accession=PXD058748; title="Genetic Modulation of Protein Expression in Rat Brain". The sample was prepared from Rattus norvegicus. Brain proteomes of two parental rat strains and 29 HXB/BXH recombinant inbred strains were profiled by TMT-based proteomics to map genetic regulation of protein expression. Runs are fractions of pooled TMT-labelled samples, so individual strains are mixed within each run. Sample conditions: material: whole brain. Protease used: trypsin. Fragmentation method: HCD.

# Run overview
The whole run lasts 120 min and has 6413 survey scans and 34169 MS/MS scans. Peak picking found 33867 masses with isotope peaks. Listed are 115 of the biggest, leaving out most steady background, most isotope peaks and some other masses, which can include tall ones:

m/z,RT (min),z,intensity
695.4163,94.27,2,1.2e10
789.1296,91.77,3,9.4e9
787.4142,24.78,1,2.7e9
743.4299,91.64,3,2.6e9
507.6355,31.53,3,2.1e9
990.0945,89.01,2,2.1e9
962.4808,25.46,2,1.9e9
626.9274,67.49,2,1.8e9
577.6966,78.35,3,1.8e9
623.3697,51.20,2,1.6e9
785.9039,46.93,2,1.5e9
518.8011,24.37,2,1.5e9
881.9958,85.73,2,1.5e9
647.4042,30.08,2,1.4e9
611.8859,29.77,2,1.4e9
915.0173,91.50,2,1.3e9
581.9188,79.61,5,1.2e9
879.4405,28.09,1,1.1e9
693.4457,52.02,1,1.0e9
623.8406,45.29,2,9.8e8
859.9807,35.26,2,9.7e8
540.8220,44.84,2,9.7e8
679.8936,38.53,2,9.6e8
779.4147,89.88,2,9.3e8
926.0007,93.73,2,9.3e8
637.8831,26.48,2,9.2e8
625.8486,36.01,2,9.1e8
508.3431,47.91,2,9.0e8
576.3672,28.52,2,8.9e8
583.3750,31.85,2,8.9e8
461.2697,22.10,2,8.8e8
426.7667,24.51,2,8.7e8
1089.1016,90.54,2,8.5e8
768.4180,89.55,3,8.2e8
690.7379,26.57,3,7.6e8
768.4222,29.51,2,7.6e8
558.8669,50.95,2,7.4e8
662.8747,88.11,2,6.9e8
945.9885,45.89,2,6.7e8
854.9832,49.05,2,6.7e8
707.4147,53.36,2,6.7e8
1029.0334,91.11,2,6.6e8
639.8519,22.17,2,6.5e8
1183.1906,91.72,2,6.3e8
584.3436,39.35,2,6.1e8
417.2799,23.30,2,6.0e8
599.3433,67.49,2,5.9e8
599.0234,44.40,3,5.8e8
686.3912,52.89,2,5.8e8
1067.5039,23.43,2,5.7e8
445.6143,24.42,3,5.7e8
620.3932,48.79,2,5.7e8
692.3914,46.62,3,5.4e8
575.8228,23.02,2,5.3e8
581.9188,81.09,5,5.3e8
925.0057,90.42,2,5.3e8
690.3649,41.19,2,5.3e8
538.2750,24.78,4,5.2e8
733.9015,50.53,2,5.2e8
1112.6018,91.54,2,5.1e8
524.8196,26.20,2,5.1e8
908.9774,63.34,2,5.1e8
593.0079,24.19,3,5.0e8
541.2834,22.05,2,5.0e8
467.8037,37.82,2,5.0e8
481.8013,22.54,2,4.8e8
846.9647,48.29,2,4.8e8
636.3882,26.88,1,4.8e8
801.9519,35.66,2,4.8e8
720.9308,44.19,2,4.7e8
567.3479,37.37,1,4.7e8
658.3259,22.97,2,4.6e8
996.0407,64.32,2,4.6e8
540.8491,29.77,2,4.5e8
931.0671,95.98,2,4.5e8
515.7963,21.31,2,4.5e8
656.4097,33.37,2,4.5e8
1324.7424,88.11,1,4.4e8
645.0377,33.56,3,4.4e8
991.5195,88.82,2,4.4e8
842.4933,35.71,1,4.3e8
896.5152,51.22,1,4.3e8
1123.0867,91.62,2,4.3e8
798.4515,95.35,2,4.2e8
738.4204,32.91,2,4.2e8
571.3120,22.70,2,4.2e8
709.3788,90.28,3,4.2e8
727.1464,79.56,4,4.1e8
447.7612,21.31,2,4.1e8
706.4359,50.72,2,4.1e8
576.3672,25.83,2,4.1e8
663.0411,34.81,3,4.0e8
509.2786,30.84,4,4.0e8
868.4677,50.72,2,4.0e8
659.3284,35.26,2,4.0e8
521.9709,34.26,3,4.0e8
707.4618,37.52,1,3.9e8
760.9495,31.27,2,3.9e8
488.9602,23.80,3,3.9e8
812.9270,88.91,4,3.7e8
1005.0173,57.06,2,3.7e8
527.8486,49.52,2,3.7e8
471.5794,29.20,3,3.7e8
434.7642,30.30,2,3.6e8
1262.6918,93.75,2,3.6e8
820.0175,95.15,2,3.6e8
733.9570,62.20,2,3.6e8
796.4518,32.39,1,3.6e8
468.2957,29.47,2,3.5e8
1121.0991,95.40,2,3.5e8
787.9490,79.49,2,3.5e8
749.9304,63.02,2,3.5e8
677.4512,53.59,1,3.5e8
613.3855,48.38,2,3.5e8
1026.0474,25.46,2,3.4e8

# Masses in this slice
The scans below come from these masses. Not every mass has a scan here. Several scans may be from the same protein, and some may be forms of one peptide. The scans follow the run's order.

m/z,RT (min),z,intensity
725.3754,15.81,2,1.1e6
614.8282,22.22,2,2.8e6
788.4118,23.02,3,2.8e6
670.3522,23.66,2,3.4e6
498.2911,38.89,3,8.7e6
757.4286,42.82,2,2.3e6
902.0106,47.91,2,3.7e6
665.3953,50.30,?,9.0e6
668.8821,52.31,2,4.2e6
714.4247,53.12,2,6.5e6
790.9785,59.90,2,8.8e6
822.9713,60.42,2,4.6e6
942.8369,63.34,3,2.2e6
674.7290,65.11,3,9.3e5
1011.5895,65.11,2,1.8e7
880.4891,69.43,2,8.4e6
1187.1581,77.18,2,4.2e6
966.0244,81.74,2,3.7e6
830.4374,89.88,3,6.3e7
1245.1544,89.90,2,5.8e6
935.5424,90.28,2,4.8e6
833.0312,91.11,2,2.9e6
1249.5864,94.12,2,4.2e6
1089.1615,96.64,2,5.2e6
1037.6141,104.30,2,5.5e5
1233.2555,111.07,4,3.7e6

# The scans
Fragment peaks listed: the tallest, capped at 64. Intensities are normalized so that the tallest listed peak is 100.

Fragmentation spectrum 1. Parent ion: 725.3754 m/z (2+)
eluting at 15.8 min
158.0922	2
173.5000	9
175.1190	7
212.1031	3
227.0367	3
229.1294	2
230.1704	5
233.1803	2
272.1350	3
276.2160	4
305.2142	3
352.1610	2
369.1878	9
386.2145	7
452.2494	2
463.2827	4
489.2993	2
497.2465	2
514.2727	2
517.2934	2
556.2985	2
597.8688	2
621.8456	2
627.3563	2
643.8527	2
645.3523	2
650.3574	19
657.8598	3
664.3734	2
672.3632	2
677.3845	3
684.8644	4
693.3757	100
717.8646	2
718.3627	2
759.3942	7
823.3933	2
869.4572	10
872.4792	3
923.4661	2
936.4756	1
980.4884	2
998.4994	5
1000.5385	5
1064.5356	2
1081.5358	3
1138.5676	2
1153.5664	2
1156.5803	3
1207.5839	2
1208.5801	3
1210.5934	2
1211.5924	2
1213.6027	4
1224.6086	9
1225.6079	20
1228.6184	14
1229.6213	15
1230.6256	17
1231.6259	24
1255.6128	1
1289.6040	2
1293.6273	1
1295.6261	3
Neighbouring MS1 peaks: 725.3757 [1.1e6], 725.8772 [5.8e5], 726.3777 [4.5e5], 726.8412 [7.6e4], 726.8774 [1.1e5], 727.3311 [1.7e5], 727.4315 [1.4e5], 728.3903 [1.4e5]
Assignments: 175.1190 is y1 +R | 386.2145 is y3 +PN | 514.2727 is y4 +Q | 627.3563 is y5 +I | 869.4572 is y8 +GAN | 998.4994 is y9 +E | 452.2494 is b1 +(+304.21)-M(+15.99) | 823.3933 is b5 | 936.4756 is b6 +I | 1064.5356 is b7 +Q | 158.0922 is y1-NH3 | 272.1350 is y2-NH3 | 369.1878 is y3-NH3 | 497.2465 is y4-NH3 | 980.4884 is y9-H2O | 517.2934 is b2-CH4SO | 645.3523 is b4-CH4SO | 759.3942 is b5-CH4SO | 872.4792 is b6-CH4SO | 1000.5385 is b7-CH4SO | 693.3757 is precursor-CH4SO²⁺ | 305.2142 is tag ion
Matches: {"(+304.21)-M(+15.99)EGANIQPNR": 0.90}
From: Leucine-rich PPR motif-containing protein, mitochondrial (Lrpprc, Q5SGE0)

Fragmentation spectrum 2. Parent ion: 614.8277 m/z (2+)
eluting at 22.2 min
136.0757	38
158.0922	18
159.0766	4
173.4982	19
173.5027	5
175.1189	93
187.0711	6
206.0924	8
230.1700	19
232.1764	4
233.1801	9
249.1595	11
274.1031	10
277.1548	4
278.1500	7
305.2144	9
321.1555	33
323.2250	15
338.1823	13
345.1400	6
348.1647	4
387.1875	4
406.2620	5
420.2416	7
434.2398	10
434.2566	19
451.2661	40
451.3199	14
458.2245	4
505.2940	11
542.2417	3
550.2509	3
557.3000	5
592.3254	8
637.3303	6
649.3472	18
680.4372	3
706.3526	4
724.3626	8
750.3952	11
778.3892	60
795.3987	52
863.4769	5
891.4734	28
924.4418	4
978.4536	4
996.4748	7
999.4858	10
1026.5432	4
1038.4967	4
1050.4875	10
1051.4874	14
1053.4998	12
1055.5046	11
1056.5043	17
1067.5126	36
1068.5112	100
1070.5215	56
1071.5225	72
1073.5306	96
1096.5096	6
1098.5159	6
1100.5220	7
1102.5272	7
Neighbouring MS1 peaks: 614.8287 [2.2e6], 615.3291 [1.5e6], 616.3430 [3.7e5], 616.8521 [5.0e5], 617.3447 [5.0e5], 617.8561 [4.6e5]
Assignments: 175.1189 is y1 +R | 338.1823 is y2 +Y | 451.2661 is y3 +L | 637.3303 is y5 +GE | 724.3626 is y6 +S | 795.3987 is y7 +A | 434.2566 is b1 +(+304.21)-E | 505.2940 is b2 +A | 592.3254 is b3 +S | 649.3472 is b4 +G | 778.3892 is b5 +E | 891.4734 is b6 +L | 158.0922 is y1-NH3 | 321.1555 is y2-NH3 | 434.2398 is y3-NH3 | 706.3526 is y6-H2O | 406.2620 is a1 | 750.3952 is a5 | 863.4769 is a6 | 159.0766 is internal AS | 187.0711 is internal GE | 249.1595 is internal LY-CO | 274.1031 is internal SGE | 277.1548 is internal LY | 345.1400 is internal ASGE | 387.1875 is internal SGEL | 136.0757 is Y immonium | 305.2144 is tag ion
Matches: {"(+304.21)-EASGELYR": 0.99}
From: Kirre like nephrin family adhesion molecule 3 (Kirrel3, A0A8I5ZQV3)

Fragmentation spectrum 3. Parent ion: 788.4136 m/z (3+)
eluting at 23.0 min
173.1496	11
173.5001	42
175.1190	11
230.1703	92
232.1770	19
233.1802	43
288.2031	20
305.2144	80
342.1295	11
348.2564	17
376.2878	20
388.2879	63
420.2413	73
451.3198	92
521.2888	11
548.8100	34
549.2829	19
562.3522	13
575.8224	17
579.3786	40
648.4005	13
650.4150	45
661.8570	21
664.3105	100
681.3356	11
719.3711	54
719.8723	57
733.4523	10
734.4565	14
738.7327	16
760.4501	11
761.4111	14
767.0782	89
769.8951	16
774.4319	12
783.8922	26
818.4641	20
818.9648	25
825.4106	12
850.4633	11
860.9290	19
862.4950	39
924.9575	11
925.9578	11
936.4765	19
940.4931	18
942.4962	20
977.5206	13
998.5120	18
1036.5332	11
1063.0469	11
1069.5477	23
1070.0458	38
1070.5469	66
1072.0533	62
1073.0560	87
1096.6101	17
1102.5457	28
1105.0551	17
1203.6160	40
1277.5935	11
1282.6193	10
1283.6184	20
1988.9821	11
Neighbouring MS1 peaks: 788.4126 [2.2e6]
Assignments: 451.3198 is y1 +K(+304.21) | 579.3786 is y2 +Q | 650.4150 is y3 +A | 850.4633 is y9²⁺ | 420.2413 is b1 +(+304.21)-D | 549.2829 is b2 +E | 664.3105 is b3 +D | 1096.6101 is b4 +K(+304.21) | 548.8100 is b4²⁺ | 661.8570 is b6²⁺ +PE | 719.3711 is b7²⁺ +D | 783.8922 is b8²⁺ +E | 562.3522 is y2-NH3 | 733.4523 is y4-CH4SO | 862.4950 is y5-CH4SO | 977.5206 is y6-CH4SO | 1203.6160 is y8-CH4SO | 818.4641 is y9-CH4SO²⁺ | 521.2888 is a2 | 767.0782 is precursor-CH4SO³⁺ | 342.1295 is internal PED | 774.4319 is internal EDK(+304.21)P | 305.2144 is tag ion | 719.8723 is b7²⁺ isotope | 818.9648 is y9-CH4SO²⁺ isotope
Matches: {"(+304.21)-DEDK(+304.21)PEDEM(+15.99)AQK(+304.21)": 0.99}
From: Calmodulin regulated spectrin-associated protein family, member 3 (Camsap3, A0A8I6AHT4)

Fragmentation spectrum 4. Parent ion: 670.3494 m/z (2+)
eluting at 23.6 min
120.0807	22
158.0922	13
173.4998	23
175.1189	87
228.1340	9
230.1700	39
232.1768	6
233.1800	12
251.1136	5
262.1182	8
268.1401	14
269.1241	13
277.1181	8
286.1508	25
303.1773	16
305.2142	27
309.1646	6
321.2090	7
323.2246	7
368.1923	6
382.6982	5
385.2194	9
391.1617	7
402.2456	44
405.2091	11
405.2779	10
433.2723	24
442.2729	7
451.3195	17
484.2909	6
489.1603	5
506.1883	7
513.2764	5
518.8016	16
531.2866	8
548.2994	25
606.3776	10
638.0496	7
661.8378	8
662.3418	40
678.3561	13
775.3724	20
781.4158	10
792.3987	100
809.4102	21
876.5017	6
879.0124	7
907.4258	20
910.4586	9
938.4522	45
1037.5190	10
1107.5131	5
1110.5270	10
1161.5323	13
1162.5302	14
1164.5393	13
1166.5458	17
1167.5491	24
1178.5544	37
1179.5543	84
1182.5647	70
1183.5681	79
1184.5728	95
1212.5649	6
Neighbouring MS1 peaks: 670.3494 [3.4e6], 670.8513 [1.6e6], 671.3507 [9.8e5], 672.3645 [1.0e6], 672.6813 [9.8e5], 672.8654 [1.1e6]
Assignments: 175.1189 is y1 +R | 303.1773 is y2 +Q | 402.2456 is y3 +V | 531.2866 is y4 +E | 678.3561 is y5 +F | 792.3987 is y6 +N | 907.4258 is y7 +D | 433.2723 is b1 +(+304.21)-Q | 548.2994 is b2 +D | 662.3418 is b3 +N | 809.4102 is b4 +F | 938.4522 is b5 +E | 1037.5190 is b6 +V | 158.0922 is y1-NH3 | 286.1508 is y2-NH3 | 385.2194 is y3-NH3 | 513.2764 is y4-H2O | 775.3724 is y6-NH3 | 405.2779 is a1 | 781.4158 is a4 | 910.4586 is a5 | 661.8378 is precursor-NH3²⁺ | 228.1340 is internal VQ | 262.1182 is internal NF | 277.1181 is internal FE | 391.1617 is internal NFE | 506.1883 is internal DNFE | 120.0807 is F immonium | 305.2142 is tag ion
Matches: {"(+304.21)-QDNFEVQR": 0.99}
From: Polypeptide N-acetylgalactosaminyltransferase (Galnt17, A0A9K3Y768)

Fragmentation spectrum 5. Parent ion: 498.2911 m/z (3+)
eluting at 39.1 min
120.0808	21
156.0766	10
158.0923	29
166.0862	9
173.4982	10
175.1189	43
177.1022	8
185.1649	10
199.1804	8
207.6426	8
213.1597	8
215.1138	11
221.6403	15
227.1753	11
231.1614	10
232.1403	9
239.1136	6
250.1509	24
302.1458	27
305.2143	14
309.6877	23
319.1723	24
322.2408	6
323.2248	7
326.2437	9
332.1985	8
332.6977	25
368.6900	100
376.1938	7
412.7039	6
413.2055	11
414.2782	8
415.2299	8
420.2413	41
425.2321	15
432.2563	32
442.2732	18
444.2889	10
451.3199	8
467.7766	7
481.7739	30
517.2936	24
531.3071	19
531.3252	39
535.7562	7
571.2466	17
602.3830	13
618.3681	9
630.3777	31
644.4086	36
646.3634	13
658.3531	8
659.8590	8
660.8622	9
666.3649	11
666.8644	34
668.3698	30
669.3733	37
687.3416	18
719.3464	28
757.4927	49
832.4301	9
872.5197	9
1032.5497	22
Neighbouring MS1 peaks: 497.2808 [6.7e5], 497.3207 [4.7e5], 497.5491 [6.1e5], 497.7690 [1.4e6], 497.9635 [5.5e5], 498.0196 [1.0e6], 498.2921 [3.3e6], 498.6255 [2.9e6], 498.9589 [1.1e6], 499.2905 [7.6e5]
Assignments: 175.1189 is y1 +R | 232.1403 is y2 +G | 319.1723 is y3 +S | 432.2563 is y4 +I | 531.3252 is y5 +V | 644.4086 is y6 +I | 757.4927 is y7 +I | 872.5197 is y8 +D | 1032.5497 is y9 +C(+57.02) | 231.1614 is b1²⁺ +(+304.21)-R | 368.6900 is b3²⁺ +C(+57.02)D | 425.2321 is b4²⁺ +I | 481.7739 is b5²⁺ +I | 531.3071 is b6²⁺ +V | 158.0923 is y1-NH3 | 215.1138 is y2-NH3 | 302.1458 is y3-NH3 | 415.2299 is y4-NH3 | 719.3464 is b3-NH3 | 832.4301 is b4-NH3 | 185.1649 is internal IV-CO | 199.1804 is internal II-CO | 213.1597 is internal IV | 227.1753 is internal II | 326.2437 is internal IIV | 305.2143 is tag ion
Matches: {"(+304.21)-RC(+57.02)DIIVISGR": 0.99}
From: Vigilin (Hdlbp, Q9Z1A6)

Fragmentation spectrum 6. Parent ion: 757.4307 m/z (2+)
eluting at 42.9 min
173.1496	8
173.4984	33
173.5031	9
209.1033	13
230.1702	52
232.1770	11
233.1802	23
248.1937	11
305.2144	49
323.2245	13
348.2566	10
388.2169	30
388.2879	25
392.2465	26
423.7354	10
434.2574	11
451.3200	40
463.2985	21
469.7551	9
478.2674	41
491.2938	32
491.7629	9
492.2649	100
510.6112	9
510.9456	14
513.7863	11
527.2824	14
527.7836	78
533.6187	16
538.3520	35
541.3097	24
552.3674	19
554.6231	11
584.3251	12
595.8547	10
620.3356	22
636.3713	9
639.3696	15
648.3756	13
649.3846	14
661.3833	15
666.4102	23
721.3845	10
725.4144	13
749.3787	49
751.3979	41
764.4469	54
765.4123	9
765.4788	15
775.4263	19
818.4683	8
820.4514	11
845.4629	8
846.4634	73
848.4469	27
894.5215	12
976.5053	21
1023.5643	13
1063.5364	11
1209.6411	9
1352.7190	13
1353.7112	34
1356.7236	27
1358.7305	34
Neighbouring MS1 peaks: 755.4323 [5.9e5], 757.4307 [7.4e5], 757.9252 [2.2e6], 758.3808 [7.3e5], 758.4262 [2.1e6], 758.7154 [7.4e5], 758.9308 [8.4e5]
Assignments: 451.3200 is y1 +K(+304.21) | 538.3520 is y2 +S | 666.4102 is y3 +Q | 765.4788 is y4 +V | 894.5215 is y5 +E | 1023.5643 is y6 +E | 491.2938 is b1 +(+304.21)-W | 620.3356 is b2 +E | 749.3787 is b3 +E | 848.4469 is b4 +V | 976.5053 is b5 +Q | 1063.5364 is b6 +S | 649.3846 is y3-NH3 | 463.2985 is a1 | 721.3845 is a3 | 820.4514 is a4 | 305.2144 is tag ion
Matches: {"(+304.21)-WEEVQSK(+304.21)": 0.99}
From: Probable proton-coupled zinc antiporter SLC30A4 (Slc30a4, O55174)

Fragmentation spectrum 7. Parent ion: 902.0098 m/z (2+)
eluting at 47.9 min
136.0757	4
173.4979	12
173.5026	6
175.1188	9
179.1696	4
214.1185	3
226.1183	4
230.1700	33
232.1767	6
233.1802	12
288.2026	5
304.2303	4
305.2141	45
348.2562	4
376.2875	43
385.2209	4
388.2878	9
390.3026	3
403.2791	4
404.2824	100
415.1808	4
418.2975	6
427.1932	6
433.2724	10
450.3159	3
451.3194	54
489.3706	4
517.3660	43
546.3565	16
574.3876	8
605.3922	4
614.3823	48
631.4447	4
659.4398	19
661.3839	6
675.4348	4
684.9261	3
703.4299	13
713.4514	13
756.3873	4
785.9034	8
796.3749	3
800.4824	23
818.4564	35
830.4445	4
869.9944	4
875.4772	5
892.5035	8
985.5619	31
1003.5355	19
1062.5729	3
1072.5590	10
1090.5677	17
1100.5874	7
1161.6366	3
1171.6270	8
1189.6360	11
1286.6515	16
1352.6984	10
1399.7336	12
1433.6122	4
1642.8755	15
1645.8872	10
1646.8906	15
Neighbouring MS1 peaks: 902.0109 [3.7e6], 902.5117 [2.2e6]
Assignments: 451.3194 is y1 +K(+304.21) | 614.3823 is y2 +Y | 713.4514 is y3 +V | 800.4824 is y4 +S | 985.5619 is y6 +GQ | 1100.5874 is y7 +D | 1286.6515 is y9 +GE | 1399.7336 is y10 +I | 404.2824 is b1 +(+304.21)-V | 517.3660 is b2 +I | 574.3876 is b3 +G | 703.4299 is b4 +E | 818.4564 is b5 +D | 875.4772 is b6 +G | 1003.5355 is b7 +Q | 1090.5677 is b8 +S | 1189.6360 is b9 +V | 1352.6984 is b10 +Y | 1072.5590 is b8-H2O | 1171.6270 is b9-H2O | 376.2875 is a1 | 489.3706 is a2 | 675.4348 is a4 | 1062.5729 is a8 | 1161.6366 is a9 | 415.1808 is internal IGED | 136.0757 is Y immonium | 305.2141 is tag ion
Matches: {"(+304.21)-VIGEDGQSVYK(+304.21)": 0.99}
From: Serine/threonine-protein kinase TBK1 (Tbk1, D4A7D3)

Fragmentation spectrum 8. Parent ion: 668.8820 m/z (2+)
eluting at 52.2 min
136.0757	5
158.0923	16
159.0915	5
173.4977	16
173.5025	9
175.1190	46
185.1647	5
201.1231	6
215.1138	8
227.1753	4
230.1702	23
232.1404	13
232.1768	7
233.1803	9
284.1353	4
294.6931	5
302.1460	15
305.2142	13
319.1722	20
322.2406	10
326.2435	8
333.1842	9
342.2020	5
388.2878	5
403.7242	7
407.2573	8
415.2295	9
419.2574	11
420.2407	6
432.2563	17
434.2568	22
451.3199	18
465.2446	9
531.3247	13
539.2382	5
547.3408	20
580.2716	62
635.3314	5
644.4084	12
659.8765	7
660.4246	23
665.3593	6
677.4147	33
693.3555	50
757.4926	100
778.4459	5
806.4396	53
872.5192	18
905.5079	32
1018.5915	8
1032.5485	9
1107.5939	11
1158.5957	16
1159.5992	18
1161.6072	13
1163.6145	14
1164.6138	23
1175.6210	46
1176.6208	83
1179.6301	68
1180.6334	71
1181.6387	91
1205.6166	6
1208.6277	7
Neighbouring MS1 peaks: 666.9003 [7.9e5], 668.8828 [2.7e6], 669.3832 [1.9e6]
Relative to scan 5, this peptide measures about 156.10 Da lighter. The peaks in common include that scan's y1, y2, y3, y4, y5, y6, y7 and y8.
Assignments: 175.1190 is y1 +R | 232.1404 is y2 +G | 319.1722 is y3 +S | 432.2563 is y4 +I | 531.3247 is y5 +V | 644.4084 is y6 +I | 757.4926 is y7 +I | 872.5192 is y8 +D | 465.2446 is b1 +(+304.21)-C(+57.02) | 580.2716 is b2 +D | 693.3555 is b3 +I | 806.4396 is b4 +I | 905.5079 is b5 +V | 1018.5915 is b6 +I | 158.0923 is y1-NH3 | 215.1138 is y2-NH3 | 302.1460 is y3-NH3 | 415.2295 is y4-NH3 | 665.3593 is a3 | 778.4459 is a4 | 659.8765 is precursor-H2O²⁺ | 326.2435 is internal IIV | 342.2020 is internal DII | 305.2142 is tag ion
Matches: {"(+304.21)-C(+57.02)DIIVISGR": 0.99}
From: Vigilin (Hdlbp, Q9Z1A6)

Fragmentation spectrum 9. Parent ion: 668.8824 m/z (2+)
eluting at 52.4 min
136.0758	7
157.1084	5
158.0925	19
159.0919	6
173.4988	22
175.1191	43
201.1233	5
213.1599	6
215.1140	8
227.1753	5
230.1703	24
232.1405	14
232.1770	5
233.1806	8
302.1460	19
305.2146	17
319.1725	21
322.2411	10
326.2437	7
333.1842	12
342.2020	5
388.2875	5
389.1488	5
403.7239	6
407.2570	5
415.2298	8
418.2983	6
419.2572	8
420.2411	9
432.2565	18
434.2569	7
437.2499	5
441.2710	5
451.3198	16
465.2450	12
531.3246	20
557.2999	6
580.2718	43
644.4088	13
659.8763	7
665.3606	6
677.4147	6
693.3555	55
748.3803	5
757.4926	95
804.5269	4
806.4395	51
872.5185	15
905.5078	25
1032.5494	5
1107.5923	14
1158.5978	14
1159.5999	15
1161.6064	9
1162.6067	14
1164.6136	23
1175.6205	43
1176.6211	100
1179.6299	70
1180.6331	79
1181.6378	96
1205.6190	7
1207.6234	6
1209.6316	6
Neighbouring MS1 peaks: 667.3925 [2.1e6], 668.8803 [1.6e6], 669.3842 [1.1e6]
The same precursor as scan 8 and at about the same time. Recurring here: scan 8's y1, y2, y3, y4, y5, y6, y7 and y8.
Assignments: 175.1191 is y1 +R | 232.1405 is y2 +G | 319.1725 is y3 +S | 432.2565 is y4 +I | 531.3246 is y5 +V | 644.4088 is y6 +I | 757.4926 is y7 +I | 872.5185 is y8 +D | 465.2450 is b1 +(+304.21)-C(+57.02) | 580.2718 is b2 +D | 693.3555 is b3 +I | 806.4395 is b4 +I | 905.5078 is b5 +V | 157.1084 is y1-H2O | 158.0925 is y1-NH3 | 215.1140 is y2-NH3 | 302.1460 is y3-NH3 | 415.2298 is y4-NH3 | 437.2499 is a1 | 665.3606 is a3 | 659.8763 is precursor-H2O²⁺ | 201.1233 is internal IS | 213.1599 is internal IV | 227.1753 is internal II | 326.2437 is internal IIV | 342.2020 is internal DII | 441.2710 is internal DIIV | 305.2146 is tag ion
Matches: {"(+304.21)-C(+57.02)DIIVISGR": 0.99}
From: Vigilin (Hdlbp, Q9Z1A6)

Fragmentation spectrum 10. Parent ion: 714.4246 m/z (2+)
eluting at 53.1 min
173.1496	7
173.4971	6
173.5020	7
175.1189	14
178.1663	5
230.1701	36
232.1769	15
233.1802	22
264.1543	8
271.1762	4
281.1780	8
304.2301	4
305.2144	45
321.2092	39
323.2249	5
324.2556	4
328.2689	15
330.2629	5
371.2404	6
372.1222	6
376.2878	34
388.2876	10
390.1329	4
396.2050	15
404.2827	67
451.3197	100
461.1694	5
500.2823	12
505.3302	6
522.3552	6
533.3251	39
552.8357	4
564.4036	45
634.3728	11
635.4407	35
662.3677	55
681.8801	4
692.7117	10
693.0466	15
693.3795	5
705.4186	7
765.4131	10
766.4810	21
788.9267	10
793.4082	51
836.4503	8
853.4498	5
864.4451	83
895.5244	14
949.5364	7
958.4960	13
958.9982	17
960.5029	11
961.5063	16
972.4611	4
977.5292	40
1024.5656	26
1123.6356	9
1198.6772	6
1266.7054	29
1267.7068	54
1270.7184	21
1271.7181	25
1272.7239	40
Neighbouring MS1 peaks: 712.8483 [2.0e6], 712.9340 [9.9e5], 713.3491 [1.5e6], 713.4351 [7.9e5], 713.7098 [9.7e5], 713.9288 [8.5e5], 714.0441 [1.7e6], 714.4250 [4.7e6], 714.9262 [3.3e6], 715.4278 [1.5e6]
Assignments: 451.3197 is y1 +K(+304.21) | 564.4036 is y2 +I | 635.4407 is y3 +A | 766.4810 is y4 +M | 895.5244 is y5 +E | 1024.5656 is y6 +E | 404.2827 is b1 +(+304.21)-V | 533.3251 is b2 +E | 662.3677 is b3 +E | 793.4082 is b4 +M | 864.4451 is b5 +A | 977.5292 is b6 +I | 376.2878 is a1 | 505.3302 is a2 | 634.3728 is a3 | 765.4131 is a4 | 836.4503 is a5 | 949.5364 is a6 | 705.4186 is precursor-H2O²⁺ | 372.1222 is internal EEM-H2O | 390.1329 is internal EEM | 461.1694 is internal EEMA | 305.2144 is tag ion
Matches: {"(+304.21)-VEEMAIK(+304.21)": 0.70, "(+304.21)-VEEMALK(+304.21)": 0.30}
The I/L forms fit the peaks equally well.
From: Neurofilament medium polypeptide (Nefm, P12839)

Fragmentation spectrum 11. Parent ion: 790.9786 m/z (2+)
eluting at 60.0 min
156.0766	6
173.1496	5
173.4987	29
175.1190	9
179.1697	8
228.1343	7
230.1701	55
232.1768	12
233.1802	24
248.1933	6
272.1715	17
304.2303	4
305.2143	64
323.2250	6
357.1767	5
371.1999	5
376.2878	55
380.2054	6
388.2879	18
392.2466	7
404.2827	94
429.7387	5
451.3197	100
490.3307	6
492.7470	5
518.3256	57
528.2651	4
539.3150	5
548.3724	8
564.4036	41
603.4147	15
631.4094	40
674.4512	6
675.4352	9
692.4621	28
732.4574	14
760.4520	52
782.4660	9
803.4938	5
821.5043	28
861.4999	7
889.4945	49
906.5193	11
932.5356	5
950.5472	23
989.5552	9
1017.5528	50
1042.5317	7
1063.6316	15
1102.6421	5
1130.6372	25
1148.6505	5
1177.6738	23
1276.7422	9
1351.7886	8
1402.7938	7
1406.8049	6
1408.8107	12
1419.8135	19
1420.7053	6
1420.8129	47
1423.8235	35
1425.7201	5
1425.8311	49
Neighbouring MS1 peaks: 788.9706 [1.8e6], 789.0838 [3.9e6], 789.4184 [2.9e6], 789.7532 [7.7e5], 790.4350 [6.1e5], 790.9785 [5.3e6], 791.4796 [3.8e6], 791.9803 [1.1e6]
Assignments: 451.3197 is y1 +K(+304.21) | 564.4036 is y2 +L | 692.4621 is y3 +Q | 821.5043 is y4 +E | 950.5472 is y5 +E | 1063.6316 is y6 +L | 1177.6738 is y7 +N | 404.2827 is b1 +(+304.21)-V | 518.3256 is b2 +N | 631.4094 is b3 +L | 760.4520 is b4 +E | 889.4945 is b5 +E | 1017.5528 is b6 +Q | 1130.6372 is b7 +L | 674.4512 is y3-H2O | 675.4352 is y3-NH3 | 803.4938 is y4-H2O | 932.5356 is y5-H2O | 376.2878 is a1 | 490.3307 is a2 | 603.4147 is a3 | 732.4574 is a4 | 861.4999 is a5 | 989.5552 is a6 | 1102.6421 is a7 | 782.4660 is precursor-NH3²⁺ | 228.1343 is internal NL | 357.1767 is internal NLE | 305.2143 is tag ion
Matches: {"(+304.21)-VNLEEQLK(+304.21)": 0.99}
From: Rab GTPase-binding effector protein 1 (Rabep1, O35550)

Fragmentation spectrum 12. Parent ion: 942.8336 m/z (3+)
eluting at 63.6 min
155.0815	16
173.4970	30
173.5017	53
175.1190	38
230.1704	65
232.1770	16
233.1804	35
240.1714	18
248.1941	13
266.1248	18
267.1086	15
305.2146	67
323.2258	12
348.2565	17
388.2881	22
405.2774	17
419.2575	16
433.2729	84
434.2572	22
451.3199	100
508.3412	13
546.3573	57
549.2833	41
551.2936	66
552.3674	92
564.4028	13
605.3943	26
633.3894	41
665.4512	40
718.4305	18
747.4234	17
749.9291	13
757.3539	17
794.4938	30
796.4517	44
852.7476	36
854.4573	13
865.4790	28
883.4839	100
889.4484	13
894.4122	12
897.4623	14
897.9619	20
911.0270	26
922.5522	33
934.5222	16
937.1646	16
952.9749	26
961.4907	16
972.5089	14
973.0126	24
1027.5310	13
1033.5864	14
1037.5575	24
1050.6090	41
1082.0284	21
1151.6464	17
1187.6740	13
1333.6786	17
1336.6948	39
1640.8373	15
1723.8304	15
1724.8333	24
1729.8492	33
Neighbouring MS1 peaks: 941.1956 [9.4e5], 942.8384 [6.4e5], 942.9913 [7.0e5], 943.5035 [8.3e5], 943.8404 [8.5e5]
Assignments: 451.3199 is y1 +K(+304.21) | 552.3674 is y2 +T | 665.4512 is y3 +I | 794.4938 is y4 +E | 922.5522 is y5 +Q | 1050.6090 is y6 +Q | 1187.6740 is y7 +H | 972.5089 is y14²⁺ | 433.2729 is b1 +(+304.21)-Q | 546.3573 is b2 +I | 633.3894 is b3 +S | 796.4517 is b4 +Y | 883.4839 is b5 +S | 1037.5575 is b7 +PG | 952.9749 is b14²⁺ | 1033.5864 is y6-NH3 | 865.4790 is b5-H2O | 405.2774 is a1 | 605.3943 is a3 | 937.1646 is precursor-NH3³⁺ | 155.0815 is internal PG | 266.1248 is internal HQ | 267.1086 is internal EH | 305.2146 is tag ion | 973.0126 is y14²⁺ isotope
Matches: {"(+304.21)-QISYSPGIC(+57.02)SIEHQQEITK(+304.21)": 0.99}
From: Serine/threonine-protein kinase MRCK alpha (Cdc42bpa, O54874)

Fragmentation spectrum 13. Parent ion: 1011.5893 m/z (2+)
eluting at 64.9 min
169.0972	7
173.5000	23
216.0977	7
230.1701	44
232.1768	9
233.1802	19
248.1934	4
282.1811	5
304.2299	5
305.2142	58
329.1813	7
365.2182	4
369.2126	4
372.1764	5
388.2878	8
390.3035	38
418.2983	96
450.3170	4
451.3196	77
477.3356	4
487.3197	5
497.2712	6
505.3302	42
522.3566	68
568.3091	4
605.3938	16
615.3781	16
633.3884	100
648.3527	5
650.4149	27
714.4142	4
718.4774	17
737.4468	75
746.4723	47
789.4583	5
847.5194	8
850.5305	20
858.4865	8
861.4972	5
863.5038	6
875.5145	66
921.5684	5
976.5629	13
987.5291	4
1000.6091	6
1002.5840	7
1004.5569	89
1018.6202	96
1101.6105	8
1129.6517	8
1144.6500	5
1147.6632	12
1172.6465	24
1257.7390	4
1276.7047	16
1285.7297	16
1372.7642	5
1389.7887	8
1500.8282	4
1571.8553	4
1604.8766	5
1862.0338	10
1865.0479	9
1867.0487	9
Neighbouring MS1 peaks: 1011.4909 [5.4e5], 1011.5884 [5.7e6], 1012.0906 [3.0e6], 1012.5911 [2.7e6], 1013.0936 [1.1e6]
Assignments: 451.3196 is y1 +K(+304.21) | 522.3566 is y2 +A | 650.4149 is y3 +Q | 737.4468 is y4 +S | 850.5305 is y5 +I | 921.5684 is y6 +A | 1018.6202 is y7 +P | 1147.6632 is y8 +E | 1276.7047 is y9 +E | 1389.7887 is y10 +I | 1604.8766 is y12 +SQ | 418.2983 is b1 +(+304.21)-L | 505.3302 is b2 +S | 633.3884 is b3 +Q | 746.4723 is b4 +I | 875.5145 is b5 +E | 1004.5569 is b6 +E | 1101.6105 is b7 +P | 1172.6465 is b8 +A | 1285.7297 is b9 +I | 1372.7642 is b10 +S | 1500.8282 is b11 +Q | 1571.8553 is b12 +A | 1000.6091 is y7-H2O | 1129.6517 is y8-H2O | 487.3197 is b2-H2O | 615.3781 is b3-H2O | 858.4865 is b5-NH3 | 987.5291 is b6-NH3 | 390.3035 is a1 | 477.3356 is a2 | 605.3938 is a3 | 718.4774 is a4 | 847.5194 is a5 | 976.5629 is a6 | 1144.6500 is a8 | 1257.7390 is a9 | 1002.5840 is precursor-H2O²⁺ | 169.0972 is internal PA | 216.0977 is internal SQ | 282.1811 is internal PAI | 329.1813 is internal SQI | 369.2126 is internal PAIS | 372.1764 is internal IEE | 497.2712 is internal PAISQ | 568.3091 is internal PAISQA | 305.2142 is tag ion
Matches: {"(+304.21)-LSQIEEPAISQAK(+304.21)": 0.99}
From: A-kinase anchor protein 5 (Akap5, P24587)

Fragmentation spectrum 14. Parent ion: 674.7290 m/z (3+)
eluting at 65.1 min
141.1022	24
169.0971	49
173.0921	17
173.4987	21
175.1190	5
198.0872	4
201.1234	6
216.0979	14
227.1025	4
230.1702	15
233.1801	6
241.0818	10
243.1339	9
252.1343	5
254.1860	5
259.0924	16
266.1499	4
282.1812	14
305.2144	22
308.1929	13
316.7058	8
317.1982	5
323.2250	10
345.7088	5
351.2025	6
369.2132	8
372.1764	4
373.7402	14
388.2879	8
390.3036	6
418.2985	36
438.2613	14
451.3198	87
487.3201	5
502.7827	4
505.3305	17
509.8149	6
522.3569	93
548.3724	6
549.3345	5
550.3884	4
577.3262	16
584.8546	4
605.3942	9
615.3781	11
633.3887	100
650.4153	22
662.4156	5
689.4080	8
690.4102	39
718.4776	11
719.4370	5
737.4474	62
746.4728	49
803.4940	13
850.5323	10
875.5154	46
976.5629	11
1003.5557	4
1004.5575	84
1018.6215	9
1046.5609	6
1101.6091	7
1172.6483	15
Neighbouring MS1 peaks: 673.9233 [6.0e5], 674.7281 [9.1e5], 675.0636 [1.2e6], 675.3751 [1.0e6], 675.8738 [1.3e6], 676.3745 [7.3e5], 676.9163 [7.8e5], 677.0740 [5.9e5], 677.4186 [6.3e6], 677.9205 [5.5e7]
Same neutral mass as scan 13, in a different charge state and at about the same time. Recurring here: that scan's b7, b8, y1, y2, y3, y4, y5 and y7.
Assignments: 451.3198 is y1 +K(+304.21) | 522.3569 is y2 +A | 650.4153 is y3 +Q | 737.4474 is y4 +S | 850.5323 is y5 +I | 1018.6215 is y7 +PA | 509.8149 is y7²⁺ | 418.2985 is b1 +(+304.21)-L | 505.3305 is b2 +S | 633.3887 is b3 +Q | 746.4728 is b4 +I | 875.5154 is b5 +E | 1004.5575 is b6 +E | 1101.6091 is b7 +P | 1172.6483 is b8 +A | 317.1982 is y3-NH3²⁺ | 719.4370 is y4-H2O | 487.3201 is b2-H2O | 615.3781 is b3-H2O | 390.3036 is a1 | 605.3942 is a3 | 718.4776 is a4 | 976.5629 is a6 | 141.1022 is internal PA-CO | 169.0971 is internal PA | 198.0872 is internal SQ-H2O | 201.1234 is internal IS | 216.0979 is internal SQ | 227.1025 is internal EP | 241.0818 is internal EE-H2O | 243.1339 is internal IE | 259.0924 is internal EE | 282.1812 is internal PAI | 369.2132 is internal PAIS | 372.1764 is internal IEE | 305.2144 is tag ion
Matches: {"(+304.21)-LSQIEEPAISQAK(+304.21)": 0.99}
From: A-kinase anchor protein 5 (Akap5, P24587)

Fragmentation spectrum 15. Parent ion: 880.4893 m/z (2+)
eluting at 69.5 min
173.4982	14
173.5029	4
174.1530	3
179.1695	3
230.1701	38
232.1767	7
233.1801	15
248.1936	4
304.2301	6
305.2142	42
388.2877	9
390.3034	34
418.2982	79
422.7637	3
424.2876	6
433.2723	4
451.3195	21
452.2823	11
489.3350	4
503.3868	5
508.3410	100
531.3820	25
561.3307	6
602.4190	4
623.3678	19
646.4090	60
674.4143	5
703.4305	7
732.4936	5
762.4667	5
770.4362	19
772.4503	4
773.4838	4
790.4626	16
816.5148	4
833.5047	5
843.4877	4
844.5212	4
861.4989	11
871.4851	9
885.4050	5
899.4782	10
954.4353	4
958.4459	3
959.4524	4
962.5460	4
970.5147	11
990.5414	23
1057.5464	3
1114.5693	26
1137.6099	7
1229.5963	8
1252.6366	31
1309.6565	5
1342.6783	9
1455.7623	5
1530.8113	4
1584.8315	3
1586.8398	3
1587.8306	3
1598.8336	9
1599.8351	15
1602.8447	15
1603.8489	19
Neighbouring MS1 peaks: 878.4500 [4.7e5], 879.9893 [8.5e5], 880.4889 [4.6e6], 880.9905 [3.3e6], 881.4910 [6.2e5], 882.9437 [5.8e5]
Assignments: 451.3195 is y1 +K(+304.21) | 508.3410 is y2 +G | 623.3678 is y3 +D | 770.4362 is y4 +F | 899.4782 is y5 +E | 970.5147 is y6 +A | 1057.5464 is y7 +S | 1114.5693 is y8 +G | 1229.5963 is y9 +D | 1342.6783 is y10 +L | 418.2982 is b1 +(+304.21)-L | 531.3820 is b2 +L | 646.4090 is b3 +D | 703.4305 is b4 +G | 790.4626 is b5 +S | 861.4989 is b6 +A | 990.5414 is b7 +E | 1137.6099 is b8 +F | 1252.6366 is b9 +D | 1309.6565 is b10 +G | 772.4503 is b5-H2O | 843.4877 is b6-H2O | 390.3034 is a1 | 503.3868 is a2 | 762.4667 is a5 | 833.5047 is a6 | 962.5460 is a7 | 871.4851 is precursor-H2O²⁺ | 305.2142 is tag ion
Matches: {"(+304.21)-LLDGSAEFDGK(+304.21)": 0.99}
From: Immunoglobulin superfamily member 21 (Igsf21, M0RAS4)

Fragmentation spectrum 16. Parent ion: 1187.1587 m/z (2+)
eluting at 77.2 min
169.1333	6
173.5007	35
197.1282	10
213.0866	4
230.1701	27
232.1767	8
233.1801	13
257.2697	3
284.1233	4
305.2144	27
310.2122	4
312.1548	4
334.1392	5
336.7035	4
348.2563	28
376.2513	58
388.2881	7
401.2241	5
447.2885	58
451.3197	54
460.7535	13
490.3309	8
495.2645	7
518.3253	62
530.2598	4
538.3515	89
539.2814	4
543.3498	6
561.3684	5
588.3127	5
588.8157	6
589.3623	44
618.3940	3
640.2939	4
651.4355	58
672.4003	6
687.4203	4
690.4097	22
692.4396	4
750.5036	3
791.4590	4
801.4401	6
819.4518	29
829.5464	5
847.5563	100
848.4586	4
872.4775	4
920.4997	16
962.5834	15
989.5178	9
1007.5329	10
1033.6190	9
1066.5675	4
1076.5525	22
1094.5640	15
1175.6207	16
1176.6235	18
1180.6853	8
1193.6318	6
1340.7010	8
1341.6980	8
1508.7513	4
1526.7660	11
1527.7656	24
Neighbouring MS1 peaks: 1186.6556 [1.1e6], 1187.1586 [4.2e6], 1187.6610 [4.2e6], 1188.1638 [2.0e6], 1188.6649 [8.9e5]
Assignments: 451.3197 is y1 +K(+304.21) | 538.3515 is y2 +S | 651.4355 is y3 +I | 750.5036 is y4 +V | 847.5563 is y5 +P | 962.5834 is y6 +D | 1033.6190 is y7 +A | 1180.6853 is y8 +F | 376.2513 is b1 +(+304.21)-A | 447.2885 is b2 +A | 518.3253 is b3 +A | 589.3623 is b4 +A | 690.4097 is b5 +T | 819.4518 is b6 +E | 920.4997 is b7 +T | 1007.5329 is b8 +S | 1094.5640 is b9 +S | 1193.6318 is b10 +V | 1340.7010 is b11 +F | 1526.7660 is b13 +AD | 829.5464 is y5-H2O | 672.4003 is b5-H2O | 801.4401 is b6-H2O | 989.5178 is b8-H2O | 1076.5525 is b9-H2O | 1175.6207 is b10-H2O | 1508.7513 is b13-H2O | 348.2563 is a1 | 490.3309 is a3 | 561.3684 is a4 | 791.4590 is a6 | 1066.5675 is a9 | 169.1333 is internal PV-CO | 197.1282 is internal PV | 213.0866 is internal DP | 284.1233 is internal ADP | 310.2122 is internal PVI | 312.1548 is internal DPV | 334.1392 is internal FAD | 305.2144 is tag ion | 1176.6235 is b10-H2O isotope | 1341.6980 is b11 isotope
Matches: {"(+304.21)-AAAATETSSVFADPVISK(+304.21)": 0.99}
From: Small ribosomal subunit protein uS7m (Mrps7, Q5I0K8)

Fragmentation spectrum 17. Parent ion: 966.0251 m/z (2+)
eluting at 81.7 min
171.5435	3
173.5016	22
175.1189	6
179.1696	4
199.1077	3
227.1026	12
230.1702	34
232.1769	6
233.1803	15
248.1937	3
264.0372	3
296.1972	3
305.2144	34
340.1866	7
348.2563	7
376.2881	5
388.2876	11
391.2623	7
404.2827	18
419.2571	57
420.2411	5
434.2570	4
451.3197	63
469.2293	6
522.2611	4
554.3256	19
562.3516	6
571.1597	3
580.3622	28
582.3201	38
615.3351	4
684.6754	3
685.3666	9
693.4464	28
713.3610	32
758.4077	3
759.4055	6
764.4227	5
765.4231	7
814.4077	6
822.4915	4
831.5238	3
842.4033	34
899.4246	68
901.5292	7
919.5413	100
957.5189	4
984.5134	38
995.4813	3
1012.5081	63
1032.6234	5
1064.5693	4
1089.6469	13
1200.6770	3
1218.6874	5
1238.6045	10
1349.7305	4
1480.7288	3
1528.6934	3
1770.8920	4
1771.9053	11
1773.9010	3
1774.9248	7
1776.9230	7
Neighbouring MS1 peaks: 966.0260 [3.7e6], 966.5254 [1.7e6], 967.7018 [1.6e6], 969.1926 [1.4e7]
Assignments: 451.3197 is y1 +K(+304.21) | 580.3622 is y2 +E | 693.4464 is y3 +L | 822.4915 is y4 +E | 919.5413 is y5 +P | 1032.6234 is y6 +L | 1089.6469 is y7 +G | 1218.6874 is y8 +E | 1349.7305 is y9 +M | 419.2571 is b1 +(+304.21)-N | 582.3201 is b2 +Y | 713.3610 is b3 +M | 842.4033 is b4 +E | 899.4246 is b5 +G | 1012.5081 is b6 +L | 1238.6045 is b8 +PE | 1480.7288 is b10 +LE | 562.3516 is y2-H2O | 901.5292 is y5-H2O | 1200.6770 is y8-H2O | 995.4813 is b6-NH3 | 391.2623 is a1 | 554.3256 is a2 | 685.3666 is a3 | 814.4077 is a4 | 984.5134 is a6 | 957.5189 is precursor-NH3²⁺ | 199.1077 is internal PE-CO | 227.1026 is internal PE | 340.1866 is internal LPE | 469.2293 is internal PELE | 305.2144 is tag ion
Matches: {"(+304.21)-NYMEGLPELEK(+304.21)": 0.99}
From: Mitogen-activated protein kinase 12 (Mapk12, Q63538)

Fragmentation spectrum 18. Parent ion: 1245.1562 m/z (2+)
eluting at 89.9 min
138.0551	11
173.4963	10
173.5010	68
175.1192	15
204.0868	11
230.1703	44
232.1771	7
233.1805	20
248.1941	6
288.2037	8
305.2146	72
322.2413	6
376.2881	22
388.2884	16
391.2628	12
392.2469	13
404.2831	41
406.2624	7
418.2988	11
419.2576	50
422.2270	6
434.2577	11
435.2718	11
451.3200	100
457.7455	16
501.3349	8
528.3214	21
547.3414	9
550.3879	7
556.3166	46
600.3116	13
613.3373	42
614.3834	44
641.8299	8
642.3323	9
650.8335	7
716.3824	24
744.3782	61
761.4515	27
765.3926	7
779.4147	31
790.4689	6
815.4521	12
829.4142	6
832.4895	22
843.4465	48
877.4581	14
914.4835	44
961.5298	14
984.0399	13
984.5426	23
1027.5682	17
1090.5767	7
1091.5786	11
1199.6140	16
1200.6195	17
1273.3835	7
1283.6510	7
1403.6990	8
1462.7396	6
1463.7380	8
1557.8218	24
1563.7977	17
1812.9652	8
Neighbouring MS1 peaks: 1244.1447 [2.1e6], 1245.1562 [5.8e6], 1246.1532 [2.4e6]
Assignments: 451.3200 is y1 +K(+304.21) | 614.3834 is y2 +Y | 761.4515 is y3 +F | 832.4895 is y4 +A | 961.5298 is y5 +E | 1090.5767 is y6 +E | 1462.7396 is y10 | 419.2576 is b1 +(+304.21)-N | 556.3166 is b2 +H | 613.3373 is b3 +G | 744.3782 is b4 +M | 843.4465 is b5 +V | 914.4835 is b6 +A | 1027.5682 is b7 +L | 1199.6140 is b9 +GD | 600.3116 is b9²⁺ | 650.8335 is b10²⁺ +T | 829.4142 is b13²⁺ +VEE | 1557.8218 is y11-H2O | 779.4147 is y11-H2O²⁺ | 641.8299 is b10-H2O²⁺ | 391.2628 is a1 | 528.3214 is a2 | 716.3824 is a4 | 815.4521 is a5 | 305.2146 is tag ion | 642.3323 is b10-H2O²⁺ isotope | 1200.6195 is b9 isotope | 1463.7380 is y10 isotope
Matches: {"(+304.21)-NHGMVALGDTVEEAFYK(+304.21)": 0.99}
From: Beta-adducin (Add2, Q05764)

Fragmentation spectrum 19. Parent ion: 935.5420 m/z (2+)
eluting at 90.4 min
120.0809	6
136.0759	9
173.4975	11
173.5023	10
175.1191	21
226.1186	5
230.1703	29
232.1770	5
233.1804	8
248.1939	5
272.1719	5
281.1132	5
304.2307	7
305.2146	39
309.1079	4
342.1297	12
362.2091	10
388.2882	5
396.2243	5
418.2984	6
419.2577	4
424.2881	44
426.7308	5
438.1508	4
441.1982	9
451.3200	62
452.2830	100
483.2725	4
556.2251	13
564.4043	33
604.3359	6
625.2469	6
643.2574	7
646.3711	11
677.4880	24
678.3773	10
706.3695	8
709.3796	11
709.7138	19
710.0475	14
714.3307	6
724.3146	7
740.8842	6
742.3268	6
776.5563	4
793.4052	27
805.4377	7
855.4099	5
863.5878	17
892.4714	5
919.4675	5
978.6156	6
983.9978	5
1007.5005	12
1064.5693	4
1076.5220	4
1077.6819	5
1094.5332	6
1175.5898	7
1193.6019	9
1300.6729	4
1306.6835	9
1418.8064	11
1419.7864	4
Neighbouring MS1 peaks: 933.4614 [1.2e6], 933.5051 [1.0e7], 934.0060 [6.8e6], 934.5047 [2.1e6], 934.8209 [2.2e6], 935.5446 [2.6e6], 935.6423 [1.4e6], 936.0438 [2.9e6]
Assignments: 451.3200 is y1 +K(+304.21) | 564.4043 is y2 +I | 677.4880 is y3 +I | 776.5563 is y4 +V | 863.5878 is y5 +S | 978.6156 is y6 +D | 1077.6819 is y7 +V | 1418.8064 is y10 +PED | 452.2830 is b1 +(+304.21)-F | 678.3773 is b3 +PE | 793.4052 is b4 +D | 892.4714 is b5 +V | 1007.5005 is b6 +D | 1094.5332 is b7 +S | 1193.6019 is b8 +V | 1306.6835 is b9 +I | 1076.5220 is b7-H2O | 1175.5898 is b8-H2O | 424.2881 is a1 | 342.1297 is internal PED | 441.1982 is internal PEDV | 556.2251 is internal PEDVD | 643.2574 is internal PEDVDS | 120.0809 is F immonium | 305.2146 is tag ion
Matches: {"(+304.21)-FPEDVDSVIIK(+304.21)": 0.99}
From: SID1 transmembrane family member 1 (Sidt1, Q6Q3F5)

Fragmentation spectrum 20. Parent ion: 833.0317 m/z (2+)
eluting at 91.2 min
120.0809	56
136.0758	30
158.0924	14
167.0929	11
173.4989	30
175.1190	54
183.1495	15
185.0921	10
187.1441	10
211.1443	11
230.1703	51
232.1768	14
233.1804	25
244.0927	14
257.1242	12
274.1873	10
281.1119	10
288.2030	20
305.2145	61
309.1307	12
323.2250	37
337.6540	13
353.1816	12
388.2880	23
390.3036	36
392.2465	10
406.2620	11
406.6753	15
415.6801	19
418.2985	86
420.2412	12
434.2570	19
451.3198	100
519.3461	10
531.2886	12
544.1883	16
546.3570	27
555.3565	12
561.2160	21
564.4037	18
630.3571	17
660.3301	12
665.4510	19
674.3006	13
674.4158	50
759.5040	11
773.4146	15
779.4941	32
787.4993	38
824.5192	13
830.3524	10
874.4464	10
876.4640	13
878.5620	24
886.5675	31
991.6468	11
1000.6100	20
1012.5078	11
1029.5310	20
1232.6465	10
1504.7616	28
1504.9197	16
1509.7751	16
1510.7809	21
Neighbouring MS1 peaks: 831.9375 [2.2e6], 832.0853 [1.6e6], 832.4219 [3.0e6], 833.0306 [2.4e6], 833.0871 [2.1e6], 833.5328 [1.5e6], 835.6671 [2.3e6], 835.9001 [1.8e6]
Assignments: 451.3198 is y1 +K(+304.21) | 564.4037 is y2 +L | 665.4510 is y3 +T | 779.4941 is y4 +N | 878.5620 is y5 +V | 991.6468 is y6 +L | 418.2985 is b1 +(+304.21)-I | 546.3570 is b2 +Q | 674.4158 is b3 +Q | 787.4993 is b4 +L | 886.5675 is b5 +V | 1000.6100 is b6 +N | 390.3036 is a1 | 759.5040 is a4 | 824.5192 is precursor-NH3²⁺ | 305.2145 is tag ion
Matches: {"(+304.21)-IQQLVNTLK(+304.21)": 0.99}
From: a variant or close relative of Disco-interacting protein 2 homolog A (Dip2a, F1LZ43)

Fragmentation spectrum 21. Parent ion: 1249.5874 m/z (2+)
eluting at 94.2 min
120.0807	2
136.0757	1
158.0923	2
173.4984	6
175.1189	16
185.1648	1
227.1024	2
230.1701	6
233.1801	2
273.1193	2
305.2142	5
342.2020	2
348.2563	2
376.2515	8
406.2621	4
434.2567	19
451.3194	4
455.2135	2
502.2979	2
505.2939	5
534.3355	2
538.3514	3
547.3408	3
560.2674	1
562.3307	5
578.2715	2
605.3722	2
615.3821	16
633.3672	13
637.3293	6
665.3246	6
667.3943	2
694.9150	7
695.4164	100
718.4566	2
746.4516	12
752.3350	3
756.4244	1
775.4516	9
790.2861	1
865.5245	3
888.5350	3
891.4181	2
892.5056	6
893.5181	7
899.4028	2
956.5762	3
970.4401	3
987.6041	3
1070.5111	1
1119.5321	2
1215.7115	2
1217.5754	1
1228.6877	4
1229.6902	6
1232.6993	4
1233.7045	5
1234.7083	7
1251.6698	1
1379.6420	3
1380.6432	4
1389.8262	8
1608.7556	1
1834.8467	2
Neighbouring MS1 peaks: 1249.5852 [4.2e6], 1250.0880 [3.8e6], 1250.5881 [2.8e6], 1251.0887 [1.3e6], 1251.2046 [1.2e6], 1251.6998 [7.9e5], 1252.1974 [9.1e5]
Assignments: 175.1189 is y1 +R | 578.2715 is y5 | 752.3350 is y7 +SS | 899.4028 is y8 +F | 970.4401 is y9 +A | 1379.6420 is y12 +YFV | 434.2567 is b1 +(+304.21)-E | 505.2939 is b2 +A | 665.3246 is b3 +C(+57.02) | 891.4181 is b5 +PE | 1119.5321 is b7 +LD | 158.0923 is y1-NH3 | 406.2621 is a1 | 637.3293 is a3 | 455.2135 is internal PELD | 120.0807 is F immonium | 136.0757 is Y immonium | 305.2142 is tag ion | 1380.6432 is y12 isotope
Matches: {"(+304.21)-EAC(+57.02)PELDYFVAFSSVSC(+57.02)GR": 0.99}
From: Fatty acid synthase (Fasn, P12785)

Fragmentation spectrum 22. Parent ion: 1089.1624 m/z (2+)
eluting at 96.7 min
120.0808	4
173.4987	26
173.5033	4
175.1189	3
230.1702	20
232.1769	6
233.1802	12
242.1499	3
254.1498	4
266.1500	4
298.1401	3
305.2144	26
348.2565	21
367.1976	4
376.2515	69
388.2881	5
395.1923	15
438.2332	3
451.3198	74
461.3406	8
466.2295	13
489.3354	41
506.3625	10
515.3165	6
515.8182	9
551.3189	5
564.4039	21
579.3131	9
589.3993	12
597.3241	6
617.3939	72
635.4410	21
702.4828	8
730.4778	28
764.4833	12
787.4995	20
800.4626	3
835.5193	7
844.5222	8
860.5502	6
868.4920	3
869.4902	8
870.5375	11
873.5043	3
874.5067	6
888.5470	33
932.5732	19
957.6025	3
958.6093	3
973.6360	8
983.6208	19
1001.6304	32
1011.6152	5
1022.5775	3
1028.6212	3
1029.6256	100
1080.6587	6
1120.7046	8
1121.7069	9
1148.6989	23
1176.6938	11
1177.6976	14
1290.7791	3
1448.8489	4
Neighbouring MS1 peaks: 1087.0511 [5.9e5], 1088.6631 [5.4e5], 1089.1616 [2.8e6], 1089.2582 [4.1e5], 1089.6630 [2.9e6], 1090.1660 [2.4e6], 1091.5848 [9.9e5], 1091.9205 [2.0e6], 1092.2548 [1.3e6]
Assignments: 451.3198 is y1 +K(+304.21) | 564.4039 is y2 +L | 635.4410 is y3 +A | 764.4833 is y4 +E | 835.5193 is y5 +A | 932.5732 is y6 +P | 1029.6256 is y7 +P | 515.3165 is y7²⁺ | 1176.6938 is y8 +F | 376.2515 is b1 +(+304.21)-A | 489.3354 is b2 +L | 617.3939 is b3 +Q | 730.4778 is b4 +L | 787.4995 is b5 +G | 888.5470 is b6 +T | 1001.6304 is b7 +L | 1148.6989 is b8 +F | 1011.6152 is y7-H2O | 870.5375 is b6-H2O | 983.6208 is b7-H2O | 348.2565 is a1 | 461.3406 is a2 | 589.3993 is a3 | 702.4828 is a4 | 860.5502 is a6 | 973.6360 is a7 | 1120.7046 is a8 | 1080.6587 is precursor-NH3²⁺ | 242.1499 is internal LQ | 266.1500 is internal PPA | 298.1401 is internal PAE | 395.1923 is internal PPAE | 466.2295 is internal PPAEA | 579.3131 is internal PPAEAL | 120.0808 is F immonium | 305.2144 is tag ion | 1121.7069 is a8 isotope | 1177.6976 is y8 isotope
Matches: {"(+304.21)-ALQLGTLFPPAEALK(+304.21)": 0.99}
From: Enoyl-CoA delta isomerase 1, mitochondrial (Eci1, P23965)

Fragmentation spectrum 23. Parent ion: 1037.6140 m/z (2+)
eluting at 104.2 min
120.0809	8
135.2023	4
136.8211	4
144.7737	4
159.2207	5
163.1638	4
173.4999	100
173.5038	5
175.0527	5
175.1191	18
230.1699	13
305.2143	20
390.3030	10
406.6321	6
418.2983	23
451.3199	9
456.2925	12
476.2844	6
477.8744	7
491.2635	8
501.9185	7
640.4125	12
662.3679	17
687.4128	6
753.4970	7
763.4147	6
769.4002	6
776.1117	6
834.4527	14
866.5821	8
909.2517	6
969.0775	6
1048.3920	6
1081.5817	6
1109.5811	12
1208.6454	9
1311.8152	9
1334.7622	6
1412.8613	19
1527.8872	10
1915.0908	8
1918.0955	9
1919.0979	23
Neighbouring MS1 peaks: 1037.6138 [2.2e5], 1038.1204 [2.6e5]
Assignments: 175.1191 is y1 +R | 456.2925 is y4 +PLA | 640.4125 is y6 +AL | 753.4970 is y7 +L | 866.5821 is y8 +L | 1311.8152 is y12 | 1412.8613 is y13 +T | 1527.8872 is y14 +D | 418.2983 is b1 +(+304.21)-L | 662.3679 is b3 +ED | 763.4147 is b4 +T | 834.4527 is b5 +A | 1109.5811 is b7 +FQ | 1208.6454 is b8 +V | 390.3030 is a1 | 1081.5817 is a7 | 120.0809 is F immonium | 305.2143 is tag ion
Matches: {"(+304.21)-LEDTAFQVLLALPLAR": 0.99}
From: Leucine-rich PPR motif-containing protein, mitochondrial (Lrpprc, Q5SGE0)

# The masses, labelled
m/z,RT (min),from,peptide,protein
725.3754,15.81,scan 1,(+304.21)-M(+15.99)EGANIQPNR,Lrpprc
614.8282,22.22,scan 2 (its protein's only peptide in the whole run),(+304.21)-EASGELYR,Kirrel3 (rests on one peptide)
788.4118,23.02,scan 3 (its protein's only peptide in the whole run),(+304.21)-DEDK(+304.21)PEDEM(+15.99)AQK(+304.21),Camsap3 (rests on one peptide)
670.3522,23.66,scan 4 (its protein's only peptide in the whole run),(+304.21)-QDNFEVQR,Galnt17 (rests on one peptide)
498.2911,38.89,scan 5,(+304.21)-RC(+57.02)DIIVISGR,Hdlbp
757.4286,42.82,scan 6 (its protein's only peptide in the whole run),(+304.21)-WEEVQSK(+304.21),Slc30a4 (rests on one peptide)
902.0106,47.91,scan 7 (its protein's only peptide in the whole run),(+304.21)-VIGEDGQSVYK(+304.21),Tbk1 (rests on one peptide)
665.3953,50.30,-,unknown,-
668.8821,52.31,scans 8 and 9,(+304.21)-C(+57.02)DIIVISGR,Hdlbp
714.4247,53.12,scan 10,(+304.21)-VEEMAIK(+304.21) (I or L uncertain),Nefm
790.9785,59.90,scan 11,(+304.21)-VNLEEQLK(+304.21),Rabep1
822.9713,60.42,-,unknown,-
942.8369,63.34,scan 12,(+304.21)-QISYSPGIC(+57.02)SIEHQQEITK(+304.21),Cdc42bpa
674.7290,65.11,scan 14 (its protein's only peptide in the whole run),(+304.21)-LSQIEEPAISQAK(+304.21),Akap5 (rests on one peptide)
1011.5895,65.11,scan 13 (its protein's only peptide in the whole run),(+304.21)-LSQIEEPAISQAK(+304.21),Akap5 (rests on one peptide)
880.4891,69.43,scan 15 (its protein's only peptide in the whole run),(+304.21)-LLDGSAEFDGK(+304.21),Igsf21 (rests on one peptide)
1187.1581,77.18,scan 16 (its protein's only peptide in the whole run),(+304.21)-AAAATETSSVFADPVISK(+304.21),Mrps7 (rests on one peptide)
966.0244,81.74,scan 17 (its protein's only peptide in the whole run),(+304.21)-NYMEGLPELEK(+304.21),Mapk12 (rests on one peptide)
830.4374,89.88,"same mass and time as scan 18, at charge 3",(+304.21)-NHGMVALGDTVEEAFYK(+304.21),Add2
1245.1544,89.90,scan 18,(+304.21)-NHGMVALGDTVEEAFYK(+304.21),Add2
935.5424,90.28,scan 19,(+304.21)-FPEDVDSVIIK(+304.21),Sidt1
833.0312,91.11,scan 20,(+304.21)-IQQLVNTLK(+304.21),a variant or close relative of Dip2a
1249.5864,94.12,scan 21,(+304.21)-EAC(+57.02)PELDYFVAFSSVSC(+57.02)GR,Fasn
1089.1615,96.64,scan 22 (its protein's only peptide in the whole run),(+304.21)-ALQLGTLFPPAEALK(+304.21),Eci1 (rests on one peptide)
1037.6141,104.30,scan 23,(+304.21)-LEDTAFQVLLALPLAR,Lrpprc
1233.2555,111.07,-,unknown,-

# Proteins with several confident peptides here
- Scans 1 and 23: 2 peptides of Leucine-rich PPR motif-containing protein, mitochondrial (Lrpprc, Q5SGE0). These scans cover residues 187-196 and 349-364 of its 1392 residues.
- Scans 5, 8 and 9: 2 peptides of Vigilin (Hdlbp, Q9Z1A6). These scans cover residues 947-956 of its 1268 residues.